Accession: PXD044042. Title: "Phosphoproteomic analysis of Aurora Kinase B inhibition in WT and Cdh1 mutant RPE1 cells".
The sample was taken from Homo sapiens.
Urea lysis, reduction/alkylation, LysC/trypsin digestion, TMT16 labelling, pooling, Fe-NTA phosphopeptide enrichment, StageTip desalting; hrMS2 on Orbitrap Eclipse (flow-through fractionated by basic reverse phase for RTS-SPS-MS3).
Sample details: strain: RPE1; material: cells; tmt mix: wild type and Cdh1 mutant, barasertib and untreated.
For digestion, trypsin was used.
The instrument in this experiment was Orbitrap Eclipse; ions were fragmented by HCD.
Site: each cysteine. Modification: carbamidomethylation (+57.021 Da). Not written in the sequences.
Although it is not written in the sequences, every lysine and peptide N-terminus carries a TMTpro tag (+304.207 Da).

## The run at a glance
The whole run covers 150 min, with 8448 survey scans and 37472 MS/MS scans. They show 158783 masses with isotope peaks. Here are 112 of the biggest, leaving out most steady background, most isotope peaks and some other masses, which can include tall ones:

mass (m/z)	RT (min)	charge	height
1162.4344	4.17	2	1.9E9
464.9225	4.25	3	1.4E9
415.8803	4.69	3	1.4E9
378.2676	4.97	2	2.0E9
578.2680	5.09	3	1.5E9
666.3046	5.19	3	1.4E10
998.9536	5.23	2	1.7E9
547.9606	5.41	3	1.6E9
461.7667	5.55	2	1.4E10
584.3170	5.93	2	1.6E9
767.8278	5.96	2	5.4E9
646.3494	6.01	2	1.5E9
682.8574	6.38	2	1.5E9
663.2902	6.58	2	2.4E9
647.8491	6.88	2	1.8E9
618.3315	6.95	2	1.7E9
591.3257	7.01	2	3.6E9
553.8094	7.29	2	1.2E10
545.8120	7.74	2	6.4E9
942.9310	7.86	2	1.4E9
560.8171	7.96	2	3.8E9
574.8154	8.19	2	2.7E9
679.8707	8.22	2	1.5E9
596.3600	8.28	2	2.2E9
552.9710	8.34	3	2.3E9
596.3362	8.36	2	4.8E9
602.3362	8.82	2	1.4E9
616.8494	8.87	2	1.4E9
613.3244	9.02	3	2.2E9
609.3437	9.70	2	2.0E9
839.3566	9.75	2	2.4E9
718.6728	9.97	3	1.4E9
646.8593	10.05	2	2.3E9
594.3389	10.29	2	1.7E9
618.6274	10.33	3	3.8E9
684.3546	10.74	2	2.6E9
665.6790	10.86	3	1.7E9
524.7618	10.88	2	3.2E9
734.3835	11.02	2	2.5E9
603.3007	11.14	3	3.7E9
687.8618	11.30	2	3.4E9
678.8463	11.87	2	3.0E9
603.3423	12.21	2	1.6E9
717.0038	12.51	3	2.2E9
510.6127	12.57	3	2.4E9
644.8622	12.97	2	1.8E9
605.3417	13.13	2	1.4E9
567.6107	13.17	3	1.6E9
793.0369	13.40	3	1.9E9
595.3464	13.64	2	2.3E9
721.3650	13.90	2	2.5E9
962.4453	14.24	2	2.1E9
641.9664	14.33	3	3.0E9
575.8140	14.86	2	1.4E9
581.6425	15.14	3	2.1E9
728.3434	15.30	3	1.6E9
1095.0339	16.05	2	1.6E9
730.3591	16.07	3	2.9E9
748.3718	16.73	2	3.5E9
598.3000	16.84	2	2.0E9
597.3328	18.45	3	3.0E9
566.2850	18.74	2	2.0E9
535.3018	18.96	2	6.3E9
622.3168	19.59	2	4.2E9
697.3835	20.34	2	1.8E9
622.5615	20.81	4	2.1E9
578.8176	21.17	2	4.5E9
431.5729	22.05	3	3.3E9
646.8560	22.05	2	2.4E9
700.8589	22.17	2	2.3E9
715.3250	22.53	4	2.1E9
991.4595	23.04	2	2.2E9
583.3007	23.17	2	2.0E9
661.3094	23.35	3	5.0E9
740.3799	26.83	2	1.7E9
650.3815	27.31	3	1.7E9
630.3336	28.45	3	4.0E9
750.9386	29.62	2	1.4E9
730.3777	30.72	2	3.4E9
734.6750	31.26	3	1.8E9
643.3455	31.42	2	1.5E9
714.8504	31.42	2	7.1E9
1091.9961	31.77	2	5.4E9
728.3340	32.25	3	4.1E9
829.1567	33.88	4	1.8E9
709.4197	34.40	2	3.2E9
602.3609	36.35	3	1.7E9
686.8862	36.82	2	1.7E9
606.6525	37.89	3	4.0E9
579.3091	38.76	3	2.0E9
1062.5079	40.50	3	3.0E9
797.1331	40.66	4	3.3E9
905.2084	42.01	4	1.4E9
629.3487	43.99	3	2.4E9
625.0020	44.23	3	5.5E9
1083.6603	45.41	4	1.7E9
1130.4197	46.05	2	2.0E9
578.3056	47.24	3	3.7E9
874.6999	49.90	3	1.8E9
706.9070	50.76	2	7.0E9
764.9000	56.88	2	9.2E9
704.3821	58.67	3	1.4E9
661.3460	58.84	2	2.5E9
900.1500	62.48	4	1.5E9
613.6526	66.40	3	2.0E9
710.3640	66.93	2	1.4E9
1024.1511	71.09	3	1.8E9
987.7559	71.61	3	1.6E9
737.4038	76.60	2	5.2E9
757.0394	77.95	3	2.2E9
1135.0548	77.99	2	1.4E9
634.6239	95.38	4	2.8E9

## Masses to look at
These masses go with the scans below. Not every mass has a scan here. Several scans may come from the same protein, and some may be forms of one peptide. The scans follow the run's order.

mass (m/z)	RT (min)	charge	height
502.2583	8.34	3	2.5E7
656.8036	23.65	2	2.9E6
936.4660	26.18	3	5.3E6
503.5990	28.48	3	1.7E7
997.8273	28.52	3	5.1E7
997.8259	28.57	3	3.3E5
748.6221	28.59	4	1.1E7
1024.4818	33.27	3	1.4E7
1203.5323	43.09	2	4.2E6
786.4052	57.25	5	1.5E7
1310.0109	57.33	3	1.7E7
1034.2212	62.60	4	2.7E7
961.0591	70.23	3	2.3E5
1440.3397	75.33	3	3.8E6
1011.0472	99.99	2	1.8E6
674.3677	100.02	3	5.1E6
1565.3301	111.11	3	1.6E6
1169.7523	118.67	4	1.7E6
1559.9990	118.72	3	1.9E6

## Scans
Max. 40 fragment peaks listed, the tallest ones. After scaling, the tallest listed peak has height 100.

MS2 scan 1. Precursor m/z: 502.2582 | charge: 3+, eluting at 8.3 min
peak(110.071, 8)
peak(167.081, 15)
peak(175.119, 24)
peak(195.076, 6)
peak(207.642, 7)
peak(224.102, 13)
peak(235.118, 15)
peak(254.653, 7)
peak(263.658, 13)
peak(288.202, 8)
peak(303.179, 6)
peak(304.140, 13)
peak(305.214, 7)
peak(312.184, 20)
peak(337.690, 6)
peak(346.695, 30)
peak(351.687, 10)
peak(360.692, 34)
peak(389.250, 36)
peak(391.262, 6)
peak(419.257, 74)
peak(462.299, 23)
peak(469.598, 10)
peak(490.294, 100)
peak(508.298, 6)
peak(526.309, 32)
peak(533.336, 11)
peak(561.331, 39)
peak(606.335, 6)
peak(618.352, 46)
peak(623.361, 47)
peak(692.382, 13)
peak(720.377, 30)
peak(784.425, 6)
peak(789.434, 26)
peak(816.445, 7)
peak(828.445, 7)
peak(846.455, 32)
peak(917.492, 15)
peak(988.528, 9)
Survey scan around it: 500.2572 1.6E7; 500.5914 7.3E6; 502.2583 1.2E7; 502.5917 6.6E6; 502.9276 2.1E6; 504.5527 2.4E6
Assigned peaks:
175.12,y(1)+ +R
288.20,y(2)+ +L
389.25,y(3)+ +T
526.31,y(4)+ +H
263.66,y(4)++
623.36,y(5)+ +P
312.18,y(5)++
419.26,b(1)+ +N
490.29,b(2)+ +A
561.33,b(3)+ +A
618.35,b(4)+ +G
508.30,y(4)-H2O+
254.65,y(4)-H2O++
606.34,y(5)-NH3+
303.18,y(5)-H2O++
692.38,y(6)-H3PO4+
346.70,y(6)-H3PO4++
789.43,y(7)-H3PO4+
846.46,y(8)-H3PO4+
917.49,y(9)-H3PO4+
988.53,y(10)-H3PO4+
784.43,b(6)-H3PO4+
391.26,a(1)+
462.30,a(2)+
533.34,a(3)+
469.60,parent-H3PO4+++
235.12,int(PH)
110.07,immonium H
305.21,cleaved tag
Potential peptides:
#1 NAAGPS(+79.97)PHTLR: 99%

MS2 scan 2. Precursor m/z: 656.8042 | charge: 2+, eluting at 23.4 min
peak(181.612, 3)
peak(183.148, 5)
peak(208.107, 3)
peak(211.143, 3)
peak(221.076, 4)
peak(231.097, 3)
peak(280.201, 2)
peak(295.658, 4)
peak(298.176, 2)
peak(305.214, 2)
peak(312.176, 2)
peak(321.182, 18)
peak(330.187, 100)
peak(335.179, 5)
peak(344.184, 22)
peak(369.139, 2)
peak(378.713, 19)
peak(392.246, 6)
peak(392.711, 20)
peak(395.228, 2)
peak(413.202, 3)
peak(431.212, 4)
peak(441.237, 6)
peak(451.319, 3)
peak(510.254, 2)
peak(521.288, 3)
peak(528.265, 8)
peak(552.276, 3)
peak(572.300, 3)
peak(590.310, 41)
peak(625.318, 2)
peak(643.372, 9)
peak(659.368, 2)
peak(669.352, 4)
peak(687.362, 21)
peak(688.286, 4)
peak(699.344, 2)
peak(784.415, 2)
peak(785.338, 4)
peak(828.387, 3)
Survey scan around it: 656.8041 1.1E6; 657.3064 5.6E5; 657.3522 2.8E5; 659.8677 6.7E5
Assigned peaks:
221.08,y(2)+ +SD
431.21,y(4)+ +PL
528.27,y(5)+ +P
625.32,y(6)+ +P
392.25,b(1)+ +S
521.29,b(2)+ +E
688.29,b(3)+ +S(+79.97)
785.34,b(4)+ +P
413.20,y(4)-H2O+
510.25,y(5)-H2O+
590.31,b(3)-H3PO4+
687.36,b(4)-H3PO4+
784.42,b(5)-H3PO4+
298.18,int(PLS)
395.23,int(PPLS)
305.21,cleaved tag
Potential peptides:
#1 SES(+79.97)PPPLSD: 99%

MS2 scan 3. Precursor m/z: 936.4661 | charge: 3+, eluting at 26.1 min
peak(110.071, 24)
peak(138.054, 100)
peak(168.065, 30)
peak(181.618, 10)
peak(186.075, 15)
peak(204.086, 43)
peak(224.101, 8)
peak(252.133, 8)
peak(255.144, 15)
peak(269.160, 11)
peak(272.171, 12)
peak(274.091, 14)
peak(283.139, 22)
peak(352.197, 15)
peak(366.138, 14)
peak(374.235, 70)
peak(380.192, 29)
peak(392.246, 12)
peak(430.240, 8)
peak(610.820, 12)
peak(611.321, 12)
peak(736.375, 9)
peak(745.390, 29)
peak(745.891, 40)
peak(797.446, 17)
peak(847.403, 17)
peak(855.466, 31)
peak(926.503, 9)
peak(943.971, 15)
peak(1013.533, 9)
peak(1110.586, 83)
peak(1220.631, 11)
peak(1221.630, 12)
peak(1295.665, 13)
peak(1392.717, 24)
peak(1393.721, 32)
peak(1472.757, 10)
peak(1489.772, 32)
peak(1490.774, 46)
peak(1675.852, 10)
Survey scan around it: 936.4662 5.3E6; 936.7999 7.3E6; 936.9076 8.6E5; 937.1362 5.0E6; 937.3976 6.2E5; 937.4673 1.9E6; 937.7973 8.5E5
Assigned peaks:
272.17,y(2)+ +PR
430.24,y(4)+ +SA
855.47,y(8)+
926.50,y(9)+ +A
1013.53,y(10)+ +S
1110.59,y(11)+ +P
1295.67,y(13)+ +GQ
1392.72,y(14)+ +P
1489.77,y(15)+ +P
745.39,y(15)++
255.14,y(2)-NH3+
1472.76,y(15)-NH3+
797.45,b(5)-H3PO4+
1220.63,b(9)-H3PO4+
610.82,b(9)-H3PO4++
252.13,int(PPG)
283.14,int(GQP)
380.19,int(GQPP)
110.07,immonium H
611.32,b(9)-H3PO4++ isotope
745.89,y(15)++ isotope
1221.63,b(9)-H3PO4+ isotope
1393.72,y(14)+ isotope
1490.77,y(15)+ isotope
Potential peptides:
#1 S(+79.97)PPTQHTGQPPGQPSAPSQLSAPR: 40%
#2 SPPT(+79.97)QHTGQPPGQPSAPSQLSAPR: 35%
#3 SPPTQHT(+79.97)GQPPGQPSAPSQLSAPR: 15%

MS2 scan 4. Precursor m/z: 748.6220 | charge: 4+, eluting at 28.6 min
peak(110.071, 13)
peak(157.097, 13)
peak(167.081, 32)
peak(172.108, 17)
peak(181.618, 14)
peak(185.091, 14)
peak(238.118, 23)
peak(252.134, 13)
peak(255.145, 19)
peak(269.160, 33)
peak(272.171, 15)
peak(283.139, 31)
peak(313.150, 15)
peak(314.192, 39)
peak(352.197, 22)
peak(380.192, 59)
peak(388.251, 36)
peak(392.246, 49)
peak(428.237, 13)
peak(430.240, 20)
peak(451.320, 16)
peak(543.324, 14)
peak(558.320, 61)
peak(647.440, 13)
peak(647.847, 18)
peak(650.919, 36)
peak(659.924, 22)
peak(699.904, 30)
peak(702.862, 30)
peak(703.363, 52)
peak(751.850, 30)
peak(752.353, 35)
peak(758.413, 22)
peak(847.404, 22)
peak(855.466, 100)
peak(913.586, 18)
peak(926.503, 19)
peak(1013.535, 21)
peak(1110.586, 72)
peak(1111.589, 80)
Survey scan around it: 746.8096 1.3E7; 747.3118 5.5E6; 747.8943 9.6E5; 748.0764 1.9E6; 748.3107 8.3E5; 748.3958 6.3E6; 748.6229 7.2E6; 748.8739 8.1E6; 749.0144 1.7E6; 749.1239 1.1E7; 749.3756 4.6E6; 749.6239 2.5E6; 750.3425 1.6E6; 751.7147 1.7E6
Assigned peaks:
272.17,y(2)+ +PR
172.11,y(3)++ +A
430.24,y(4)+ +S
543.32,y(5)+ +L
758.41,y(7)+ +SQ
855.47,y(8)+ +P
428.24,y(8)++
926.50,y(9)+ +A
1013.54,y(10)+ +S
1110.59,y(11)+ +P
392.25,b(1)+ +S
751.85,b(11)++
255.15,y(2)-NH3+
558.32,b(3)-H3PO4+
702.86,b(11)-H3PO4++
157.10,int(PS-CO)
167.08,int(PS-H2O)
185.09,int(PS)
252.13,int(PPG)
283.14,int(GQP)
313.15,int(QPS)
380.19,int(GQPP)
110.07,immonium H
752.35,b(11)++ isotope
1111.59,y(11)+ isotope
Potential peptides:
#1 SPS(+79.97)PPTQHTGQPPGQPSAPSQLSAPR: 90%

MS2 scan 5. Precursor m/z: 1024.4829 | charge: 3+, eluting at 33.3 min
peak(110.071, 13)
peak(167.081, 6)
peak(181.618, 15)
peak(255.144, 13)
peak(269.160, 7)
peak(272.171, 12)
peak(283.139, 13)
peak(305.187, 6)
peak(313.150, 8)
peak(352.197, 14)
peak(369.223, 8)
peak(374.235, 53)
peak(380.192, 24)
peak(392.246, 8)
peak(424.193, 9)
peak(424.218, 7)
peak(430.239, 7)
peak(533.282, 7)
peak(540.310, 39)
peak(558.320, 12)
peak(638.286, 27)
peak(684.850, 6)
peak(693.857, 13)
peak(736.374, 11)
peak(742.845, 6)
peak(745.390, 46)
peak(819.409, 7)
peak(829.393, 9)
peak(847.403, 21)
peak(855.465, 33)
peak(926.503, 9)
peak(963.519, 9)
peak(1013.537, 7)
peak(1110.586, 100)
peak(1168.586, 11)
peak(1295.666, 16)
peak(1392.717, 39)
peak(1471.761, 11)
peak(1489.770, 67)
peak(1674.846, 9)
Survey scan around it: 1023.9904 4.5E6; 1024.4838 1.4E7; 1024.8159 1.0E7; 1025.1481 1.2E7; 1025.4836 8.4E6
Assigned peaks:
272.17,y(2)+ +PR
430.24,y(4)+ +SA
855.47,y(8)+
926.50,y(9)+ +A
1013.54,y(10)+ +S
1110.59,y(11)+ +P
1295.67,y(13)+ +GQ
1392.72,y(14)+ +P
1489.77,y(15)+ +P
745.39,y(15)++
1674.85,y(17)+ +GQ
1168.59,y(23)++
255.14,y(2)-NH3+
1471.76,y(15)-H2O+
638.29,b(3)-H3PO4+
742.85,b(11)-H3PO4++
283.14,int(GQP)
313.15,int(QPS)
380.19,int(GQPP)
424.19,int(QHTG)
424.22,int(PPTQ)
110.07,immonium H
Potential peptides:
#1 S(+79.97)PS(+79.97)PPTQHTGQPPGQPSAPSQLSAPR: 35%
#2 S(+79.97)PSPPTQHT(+79.97)GQPPGQPSAPSQLSAPR: 25%
#3 S(+79.97)PSPPT(+79.97)QHTGQPPGQPSAPSQLSAPR: 25%

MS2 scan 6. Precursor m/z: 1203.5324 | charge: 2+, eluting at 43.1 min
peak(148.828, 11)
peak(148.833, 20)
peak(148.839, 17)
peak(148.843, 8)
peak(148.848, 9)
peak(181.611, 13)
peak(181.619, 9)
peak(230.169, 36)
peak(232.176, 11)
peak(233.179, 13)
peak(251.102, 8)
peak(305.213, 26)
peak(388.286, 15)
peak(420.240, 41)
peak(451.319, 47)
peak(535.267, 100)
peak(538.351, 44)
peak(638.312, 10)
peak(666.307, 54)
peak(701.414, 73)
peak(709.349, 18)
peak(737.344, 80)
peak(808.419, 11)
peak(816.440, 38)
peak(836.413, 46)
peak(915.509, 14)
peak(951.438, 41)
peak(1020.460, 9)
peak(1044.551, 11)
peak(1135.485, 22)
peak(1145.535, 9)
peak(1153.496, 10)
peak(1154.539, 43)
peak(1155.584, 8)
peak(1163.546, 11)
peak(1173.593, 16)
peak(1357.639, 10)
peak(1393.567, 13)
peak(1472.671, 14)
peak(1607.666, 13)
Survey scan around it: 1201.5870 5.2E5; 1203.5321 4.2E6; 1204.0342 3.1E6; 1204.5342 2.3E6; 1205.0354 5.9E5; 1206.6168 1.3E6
Assigned peaks:
451.32,y(1)+ +K
538.35,y(2)+ +S
701.41,y(3)+ +Y
816.44,y(4)+ +D
915.51,y(5)+ +V
1044.55,y(6)+ +E
1173.59,y(7)+ +E
420.24,b(1)+ +D
535.27,b(2)+ +D
666.31,b(3)+ +M
737.34,b(4)+ +A
836.41,b(5)+ +V
951.44,b(6)+ +D
1155.58,y(7)-H2O+
1357.64,y(9)-H3PO4+
1472.67,y(10)-H3PO4+
1020.46,b(7)-H3PO4+
1135.49,b(8)-H3PO4+
1393.57,b(10)-H3PO4+
1607.67,b(12)-H3PO4+
638.31,a(3)+
709.35,a(4)+
808.42,a(5)+
1154.54,parent-H3PO4++
251.10,int(YS)
305.21,cleaved tag
Potential peptides:
#1 DDMAVDS(+79.97)DEEVDYSK: 99%

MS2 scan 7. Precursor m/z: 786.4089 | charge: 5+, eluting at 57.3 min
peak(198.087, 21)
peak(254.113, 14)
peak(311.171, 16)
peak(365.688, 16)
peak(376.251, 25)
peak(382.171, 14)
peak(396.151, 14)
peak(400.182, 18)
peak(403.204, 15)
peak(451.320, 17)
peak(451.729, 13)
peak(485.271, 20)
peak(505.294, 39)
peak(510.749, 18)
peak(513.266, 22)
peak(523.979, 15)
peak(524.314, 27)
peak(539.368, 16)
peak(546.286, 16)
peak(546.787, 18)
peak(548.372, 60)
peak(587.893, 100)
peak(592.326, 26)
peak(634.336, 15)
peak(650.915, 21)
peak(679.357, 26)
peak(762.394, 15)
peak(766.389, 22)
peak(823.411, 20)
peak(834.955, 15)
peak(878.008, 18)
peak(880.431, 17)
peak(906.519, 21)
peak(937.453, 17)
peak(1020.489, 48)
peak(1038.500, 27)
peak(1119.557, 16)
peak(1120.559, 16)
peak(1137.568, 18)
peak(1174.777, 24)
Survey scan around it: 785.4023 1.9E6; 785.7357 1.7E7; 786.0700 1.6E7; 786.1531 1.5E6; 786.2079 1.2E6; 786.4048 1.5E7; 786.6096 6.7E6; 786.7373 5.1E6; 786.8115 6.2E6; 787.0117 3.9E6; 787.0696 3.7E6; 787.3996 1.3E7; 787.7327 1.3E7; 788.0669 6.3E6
Assigned peaks:
451.32,y(1)+ +K
548.37,y(2)+ +P
539.37,y(4)++ +PK
1174.78,y(5)+ +P
587.89,y(5)++
376.25,b(1)+ +A
505.29,b(2)+ +E
592.33,b(3)+ +S
679.36,b(4)+ +S
766.39,b(5)+ +S
823.41,b(6)+ +G
880.43,b(7)+ +G
937.45,b(8)+ +G
1038.50,b(9)+ +T
1137.57,b(10)+ +V
650.92,y(7)-H3PO4++
1020.49,b(9)-H2O+
1119.56,b(10)-H2O+
400.18,int(PSSAG)
513.27,int(PSSAGI)
1120.56,b(10)-H2O+ isotope
Potential peptides:
#1 AESSSGGGTVPSSAGILEQGPSPGDGS(+79.97)PPKPK: 80%
#2 AESSSGGGTVPSSAGILEQGPS(+79.97)PGDGSPPKPK: 5%

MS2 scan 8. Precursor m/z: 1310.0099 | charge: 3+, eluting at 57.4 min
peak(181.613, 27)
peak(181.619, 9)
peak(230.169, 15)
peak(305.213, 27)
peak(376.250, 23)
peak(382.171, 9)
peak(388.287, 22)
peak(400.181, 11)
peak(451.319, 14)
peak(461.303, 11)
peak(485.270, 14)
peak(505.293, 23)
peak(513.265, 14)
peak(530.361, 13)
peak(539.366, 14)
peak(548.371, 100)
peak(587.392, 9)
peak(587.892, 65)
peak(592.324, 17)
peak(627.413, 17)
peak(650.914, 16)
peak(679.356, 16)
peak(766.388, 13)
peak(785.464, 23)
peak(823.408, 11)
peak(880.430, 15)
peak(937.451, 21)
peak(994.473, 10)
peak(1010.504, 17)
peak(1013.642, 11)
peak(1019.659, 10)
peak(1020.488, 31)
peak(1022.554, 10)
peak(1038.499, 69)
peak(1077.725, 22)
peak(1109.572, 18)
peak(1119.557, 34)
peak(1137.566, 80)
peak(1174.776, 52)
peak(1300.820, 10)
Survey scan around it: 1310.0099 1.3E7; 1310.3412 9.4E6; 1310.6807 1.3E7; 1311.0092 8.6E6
Assigned peaks:
451.32,y(1)+ +K
548.37,y(2)+ +P
1077.73,y(4)+ +PK
539.37,y(4)++
1174.78,y(5)+ +P
587.89,y(5)++
376.25,b(1)+ +A
505.29,b(2)+ +E
592.32,b(3)+ +S
679.36,b(4)+ +S
766.39,b(5)+ +S
823.41,b(6)+ +G
880.43,b(7)+ +G
937.45,b(8)+ +G
1038.50,b(9)+ +T
1137.57,b(10)+ +V
530.36,y(2)-H2O+
1300.82,y(7)-H3PO4+
650.91,y(7)-H3PO4++
785.46,y(10)-H3PO4++
1020.49,b(9)-H2O+
1119.56,b(10)-H2O+
1010.50,a(9)+
1109.57,a(10)+
400.18,int(PSSAG)
513.27,int(PSSAGI)
627.41,int(PPK)
305.21,cleaved tag
Potential peptides:
#1 AESSSGGGTVPSSAGILEQGPSPGDGS(+79.97)PPKPK: 99%

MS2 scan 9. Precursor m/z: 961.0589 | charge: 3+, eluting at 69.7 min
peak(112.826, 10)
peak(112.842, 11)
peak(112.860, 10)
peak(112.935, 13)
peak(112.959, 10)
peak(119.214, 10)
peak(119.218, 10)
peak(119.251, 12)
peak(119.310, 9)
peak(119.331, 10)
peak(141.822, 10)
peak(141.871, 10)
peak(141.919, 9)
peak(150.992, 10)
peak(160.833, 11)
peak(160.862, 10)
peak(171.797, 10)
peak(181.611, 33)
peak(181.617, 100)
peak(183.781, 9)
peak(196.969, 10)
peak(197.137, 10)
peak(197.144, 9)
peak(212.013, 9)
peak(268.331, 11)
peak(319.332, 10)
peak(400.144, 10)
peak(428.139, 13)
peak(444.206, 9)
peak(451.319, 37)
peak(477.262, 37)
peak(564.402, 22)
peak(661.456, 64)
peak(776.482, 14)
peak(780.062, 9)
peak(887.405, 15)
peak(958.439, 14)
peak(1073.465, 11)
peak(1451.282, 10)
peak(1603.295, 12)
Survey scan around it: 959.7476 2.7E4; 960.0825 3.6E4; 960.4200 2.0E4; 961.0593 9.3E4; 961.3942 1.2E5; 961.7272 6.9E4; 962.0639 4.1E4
Assigned peaks:
451.32,y(1)+ +K
564.40,y(2)+ +L
661.46,y(3)+ +P
776.48,y(4)+ +D
477.26,b(2)+ +GD
887.41,b(6)-H3PO4+
958.44,b(7)-H3PO4+
1073.47,b(8)-H3PO4+
Potential peptides:
#1 GDPDS(+79.97)EADS(+79.97)IDS(+79.97)DQEDPLK: 85%

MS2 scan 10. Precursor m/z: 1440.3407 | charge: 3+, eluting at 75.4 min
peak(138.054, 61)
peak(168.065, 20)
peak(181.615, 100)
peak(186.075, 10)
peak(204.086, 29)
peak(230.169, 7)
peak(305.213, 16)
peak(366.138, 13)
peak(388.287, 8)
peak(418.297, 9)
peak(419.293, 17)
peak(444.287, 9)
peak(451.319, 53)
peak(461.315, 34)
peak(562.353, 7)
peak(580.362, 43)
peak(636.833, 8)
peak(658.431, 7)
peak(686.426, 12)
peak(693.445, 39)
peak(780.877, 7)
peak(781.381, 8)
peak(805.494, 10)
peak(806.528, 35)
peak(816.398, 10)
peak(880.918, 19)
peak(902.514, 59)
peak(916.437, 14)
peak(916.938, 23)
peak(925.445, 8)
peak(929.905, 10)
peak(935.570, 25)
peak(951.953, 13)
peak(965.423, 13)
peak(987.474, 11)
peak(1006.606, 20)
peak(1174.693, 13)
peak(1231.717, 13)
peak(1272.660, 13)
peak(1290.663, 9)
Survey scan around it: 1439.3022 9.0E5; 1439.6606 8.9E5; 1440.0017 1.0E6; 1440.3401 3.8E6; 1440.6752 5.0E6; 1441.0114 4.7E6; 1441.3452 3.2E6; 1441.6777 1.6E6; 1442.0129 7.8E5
Assigned peaks:
451.32,y(1)+ +K
580.36,y(2)+ +E
693.45,y(3)+ +L
806.53,y(4)+ +L
935.57,y(5)+ +E
1006.61,y(6)+ +A
1174.69,y(8)+ +PA
1231.72,y(9)+ +G
461.32,b(1)+ +R
686.43,b(3)+ +PQ
929.91,b(13)++
965.42,b(14)++ +A
562.35,y(2)-H2O+
902.51,b(5)-H3PO4+
1272.66,b(9)-H3PO4+
636.83,b(9)-H3PO4++
780.88,b(11)-H3PO4++
816.40,b(12)-H3PO4++
880.92,b(13)-H3PO4++
916.44,b(14)-H3PO4++
951.95,b(15)-H3PO4++
987.47,b(16)-H3PO4++
658.43,a(3)+
305.21,cleaved tag
781.38,b(11)-H3PO4++ isotope
916.94,b(14)-H3PO4++ isotope
Potential peptides:
#1 RPQFS(+79.97)PTGDCQAEAAAAANGTGGEEDDGPAAELLEK: 95%

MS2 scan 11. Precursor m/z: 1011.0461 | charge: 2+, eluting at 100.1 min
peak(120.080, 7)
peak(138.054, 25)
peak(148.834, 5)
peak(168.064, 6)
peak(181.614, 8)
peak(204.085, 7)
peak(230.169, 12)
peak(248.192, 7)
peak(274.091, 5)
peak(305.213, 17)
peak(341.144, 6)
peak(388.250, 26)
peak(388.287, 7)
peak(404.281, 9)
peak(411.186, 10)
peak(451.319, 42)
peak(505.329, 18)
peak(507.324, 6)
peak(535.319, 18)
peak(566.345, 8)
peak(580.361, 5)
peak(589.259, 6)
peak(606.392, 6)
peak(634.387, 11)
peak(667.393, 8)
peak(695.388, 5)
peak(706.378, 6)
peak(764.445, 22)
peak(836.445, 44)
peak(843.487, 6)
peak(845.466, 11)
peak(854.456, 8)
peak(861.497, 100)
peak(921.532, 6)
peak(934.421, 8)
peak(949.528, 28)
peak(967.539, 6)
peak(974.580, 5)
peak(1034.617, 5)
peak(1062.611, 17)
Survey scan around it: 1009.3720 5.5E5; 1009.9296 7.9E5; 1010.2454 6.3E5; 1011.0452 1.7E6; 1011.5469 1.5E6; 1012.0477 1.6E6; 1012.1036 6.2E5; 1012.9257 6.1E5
Assigned peaks:
451.32,y(1)+ +K
566.35,y(2)+ +D
667.39,y(3)+ +T
764.45,y(4)+ +P
861.50,y(5)+ +P
974.58,y(6)+ +L
934.42,b(5)+
843.49,y(5)-H2O+
535.32,b(2)-H3PO4+
634.39,b(3)-H3PO4+
836.45,b(5)-H3PO4+
949.53,b(6)-H3PO4+
1062.61,b(7)-H3PO4+
411.19,int(PPTD)
120.08,immonium F
305.21,cleaved tag
Potential peptides:
#1 T(+79.97)FVSDLLPPTDK: 99%

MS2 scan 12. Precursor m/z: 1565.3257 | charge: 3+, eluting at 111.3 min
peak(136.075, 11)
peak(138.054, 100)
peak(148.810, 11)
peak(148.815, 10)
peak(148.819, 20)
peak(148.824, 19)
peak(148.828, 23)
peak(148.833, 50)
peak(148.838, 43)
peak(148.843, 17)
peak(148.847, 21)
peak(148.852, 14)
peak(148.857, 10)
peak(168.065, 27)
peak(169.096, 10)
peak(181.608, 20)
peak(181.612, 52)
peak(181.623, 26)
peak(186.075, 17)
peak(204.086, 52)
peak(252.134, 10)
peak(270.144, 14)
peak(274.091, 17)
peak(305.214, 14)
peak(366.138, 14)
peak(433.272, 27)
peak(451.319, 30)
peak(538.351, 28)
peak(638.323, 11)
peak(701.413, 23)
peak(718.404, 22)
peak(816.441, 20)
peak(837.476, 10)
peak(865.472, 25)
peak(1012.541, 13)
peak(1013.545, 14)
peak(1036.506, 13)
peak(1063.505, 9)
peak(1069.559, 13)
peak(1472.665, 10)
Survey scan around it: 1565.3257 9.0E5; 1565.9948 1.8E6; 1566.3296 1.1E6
Assigned peaks:
451.32,y(1)+ +K
538.35,y(2)+ +S
701.41,y(3)+ +Y
816.44,y(4)+ +D
433.27,b(1)+ +Q
718.40,b(4)+ +LGD
865.47,b(5)+ +F
1012.54,b(6)+ +F
1069.56,b(7)+ +G
1472.67,y(10)-H3PO4+
837.48,a(5)+
252.13,int(PAT-H2O)
270.14,int(PAT)
136.08,immonium Y
305.21,cleaved tag
1013.55,b(6)+ isotope
Potential peptides:
#1 QLGDFFGMSNSYAECYPATM(+15.99)DDMAVDS(+79.97)DEEVDYSK as its M+2 isotope: 40%
#2 QLGDFFGMS(+79.97)NSYAECYPATMDDM(+15.99)AVDSDEEVDYSK as its M+2 isotope: 10%
#3 QLGDFFGM(+15.99)S(+79.97)NSYAECYPATMDDMAVDSDEEVDYSK as its M+2 isotope: 10%
#4 QLGDFFGMS(+79.97)NSYAECYPATM(+15.99)DDMAVDSDEEVDYSK as its M+2 isotope: 10%

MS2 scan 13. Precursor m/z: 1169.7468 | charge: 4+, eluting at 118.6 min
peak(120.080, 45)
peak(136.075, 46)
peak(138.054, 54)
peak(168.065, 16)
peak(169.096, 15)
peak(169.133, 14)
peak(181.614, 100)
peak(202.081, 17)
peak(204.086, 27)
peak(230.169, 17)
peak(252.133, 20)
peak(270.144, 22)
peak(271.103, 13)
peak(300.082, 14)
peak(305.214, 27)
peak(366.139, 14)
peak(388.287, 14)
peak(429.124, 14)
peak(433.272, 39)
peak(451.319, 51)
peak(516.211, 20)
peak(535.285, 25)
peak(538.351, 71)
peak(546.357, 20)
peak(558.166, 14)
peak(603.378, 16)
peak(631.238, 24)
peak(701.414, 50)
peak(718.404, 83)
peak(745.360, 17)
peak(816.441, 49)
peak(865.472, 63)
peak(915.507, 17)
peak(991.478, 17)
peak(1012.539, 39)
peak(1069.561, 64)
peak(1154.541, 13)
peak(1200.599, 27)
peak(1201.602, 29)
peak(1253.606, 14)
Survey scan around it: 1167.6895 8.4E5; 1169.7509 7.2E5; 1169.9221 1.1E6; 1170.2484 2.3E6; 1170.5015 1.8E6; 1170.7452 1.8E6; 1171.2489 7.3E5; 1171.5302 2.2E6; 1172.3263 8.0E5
Assigned peaks:
451.32,y(1)+ +K
538.35,y(2)+ +S
701.41,y(3)+ +Y
816.44,y(4)+ +D
915.51,y(5)+ +V
433.27,b(1)+ +Q
546.36,b(2)+ +L
603.38,b(3)+ +G
718.40,b(4)+ +D
865.47,b(5)+ +F
1012.54,b(6)+ +F
1069.56,b(7)+ +G
1200.60,b(8)+ +M
169.10,int(PA)
202.08,int(NS)
252.13,int(PAT-H2O)
270.14,int(PAT)
516.21,int(PATMD)
631.24,int(PATMDD)
120.08,immonium F
136.08,immonium Y
305.21,cleaved tag
1201.60,b(8)+ isotope
Potential peptides:
#1 QLGDFFGMS(+79.97)NSYAECYPATMDDMAVDSDEEVDYSK: 30%
#2 QLGDFFGMSNSYAECYPATMDDMAVDS(+79.97)DEEVDYSK: 20%
#3 QLGDFFGMSNS(+79.97)YAECYPATMDDMAVDSDEEVDYSK: 20%
#4 QLGDFFGMSNSYAECYPAT(+79.97)MDDMAVDSDEEVDYSK: 5%

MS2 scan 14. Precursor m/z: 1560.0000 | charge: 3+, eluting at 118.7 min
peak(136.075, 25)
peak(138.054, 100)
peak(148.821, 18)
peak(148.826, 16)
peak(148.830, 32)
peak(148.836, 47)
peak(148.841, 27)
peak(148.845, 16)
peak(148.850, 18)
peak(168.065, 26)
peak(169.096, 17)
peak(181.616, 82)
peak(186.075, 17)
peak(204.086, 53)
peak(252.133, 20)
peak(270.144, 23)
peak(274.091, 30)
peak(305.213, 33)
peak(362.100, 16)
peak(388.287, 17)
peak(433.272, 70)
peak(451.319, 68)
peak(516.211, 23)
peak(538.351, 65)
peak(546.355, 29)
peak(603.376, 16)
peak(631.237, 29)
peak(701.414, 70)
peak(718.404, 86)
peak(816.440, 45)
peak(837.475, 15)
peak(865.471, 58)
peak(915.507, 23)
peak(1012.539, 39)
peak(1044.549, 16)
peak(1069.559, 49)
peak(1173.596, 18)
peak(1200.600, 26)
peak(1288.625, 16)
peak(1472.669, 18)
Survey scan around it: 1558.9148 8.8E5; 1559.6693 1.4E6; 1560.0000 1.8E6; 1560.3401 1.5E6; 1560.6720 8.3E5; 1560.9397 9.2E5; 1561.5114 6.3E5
Assigned peaks:
451.32,y(1)+ +K
538.35,y(2)+ +S
701.41,y(3)+ +Y
816.44,y(4)+ +D
915.51,y(5)+ +V
1044.55,y(6)+ +E
1173.60,y(7)+ +E
1288.63,y(8)+ +D
433.27,b(1)+ +Q
546.36,b(2)+ +L
603.38,b(3)+ +G
718.40,b(4)+ +D
865.47,b(5)+ +F
1012.54,b(6)+ +F
1069.56,b(7)+ +G
1200.60,b(8)+ +M
1472.67,y(10)-H3PO4+
837.48,a(5)+
169.10,int(PA)
252.13,int(PAT-H2O)
270.14,int(PAT)
362.10,int(MDD)
516.21,int(PATMD)
631.24,int(PATMDD)
136.08,immonium Y
305.21,cleaved tag
Potential peptides:
#1 QLGDFFGMSNSYAECYPATMDDMAVDS(+79.97)DEEVDYSK as its M+2 isotope: 65%
#2 QLGDFFGMS(+79.97)NSYAECYPATMDDMAVDSDEEVDYSK as its M+2 isotope: 10%
#3 QLGDFFGMSNS(+79.97)YAECYPATMDDMAVDSDEEVDYSK as its M+2 isotope: 10%

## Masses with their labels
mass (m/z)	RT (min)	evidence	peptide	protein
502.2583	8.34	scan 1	NAAGPS(+79.97)PHTLR	ARHGAP17
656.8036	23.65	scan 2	SES(+79.97)PPPLSD	BRD3
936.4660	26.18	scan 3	S(+79.97)PPTQHTGQPPGQPSAPSQLSAPR (site uncertain)	ARHGAP17
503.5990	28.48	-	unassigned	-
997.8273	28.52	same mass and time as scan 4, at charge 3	SPS(+79.97)PPTQHTGQPPGQPSAPSQLSAPR	ARHGAP17
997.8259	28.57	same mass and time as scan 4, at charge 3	SPS(+79.97)PPTQHTGQPPGQPSAPSQLSAPR	ARHGAP17
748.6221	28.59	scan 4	SPS(+79.97)PPTQHTGQPPGQPSAPSQLSAPR	ARHGAP17
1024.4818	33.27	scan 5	S(+79.97)PS(+79.97)PPTQHTGQPPGQPSAPSQLSAPR (site uncertain)	ARHGAP17
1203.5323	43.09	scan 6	DDMAVDS(+79.97)DEEVDYSK	IK
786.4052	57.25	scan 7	AESSSGGGTVPSSAGILEQGPSPGDGS(+79.97)PPKPK (site uncertain)	ARHGAP17
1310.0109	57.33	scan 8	AESSSGGGTVPSSAGILEQGPSPGDGS(+79.97)PPKPK	ARHGAP17
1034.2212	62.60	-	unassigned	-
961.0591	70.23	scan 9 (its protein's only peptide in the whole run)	GDPDS(+79.97)EADS(+79.97)IDS(+79.97)DQEDPLK	KANSL2 (rests on one peptide)
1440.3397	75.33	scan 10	RPQFS(+79.97)PTGDCQAEAAAAANGTGGEEDDGPAAELLEK	HEATR3
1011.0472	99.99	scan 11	T(+79.97)FVSDLLPPTDK	HEATR3
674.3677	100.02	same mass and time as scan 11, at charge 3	T(+79.97)FVSDLLPPTDK	HEATR3
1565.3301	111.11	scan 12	QLGDFFGMSNSYAECYPATM(+15.99)DDMAVDS(+79.97)DEEVDYSK as its M+2 isotope (only a guess)	IK, if the peptide is right
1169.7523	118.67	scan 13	QLGDFFGMS(+79.97)NSYAECYPATMDDMAVDSDEEVDYSK (only a guess)	IK, if the peptide is right
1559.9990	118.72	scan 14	QLGDFFGMSNSYAECYPATMDDMAVDS(+79.97)DEEVDYSK as its M+2 isotope (site uncertain)	IK

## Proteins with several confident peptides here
- Scans 1, 3, 4, 5, 7 and 8: 4 peptides of Rho GTPase-activating protein 17 (ARHGAP17, Q68EM7). These scans cover residues 549-580, 620-630 and 674-699 of its 881 residues.
- Scans 6 and 14: 2 peptides of Protein Red (IK, Q13123). These scans cover residues 434-468 of its 557 residues. Scans 12 and 13 may belong here too.
- Scans 10 and 11: 2 peptides of HEAT repeat-containing protein 3 (HEATR3, Q7Z4Q2). These scans cover residues 11-46 and 340-351 of its 680 residues.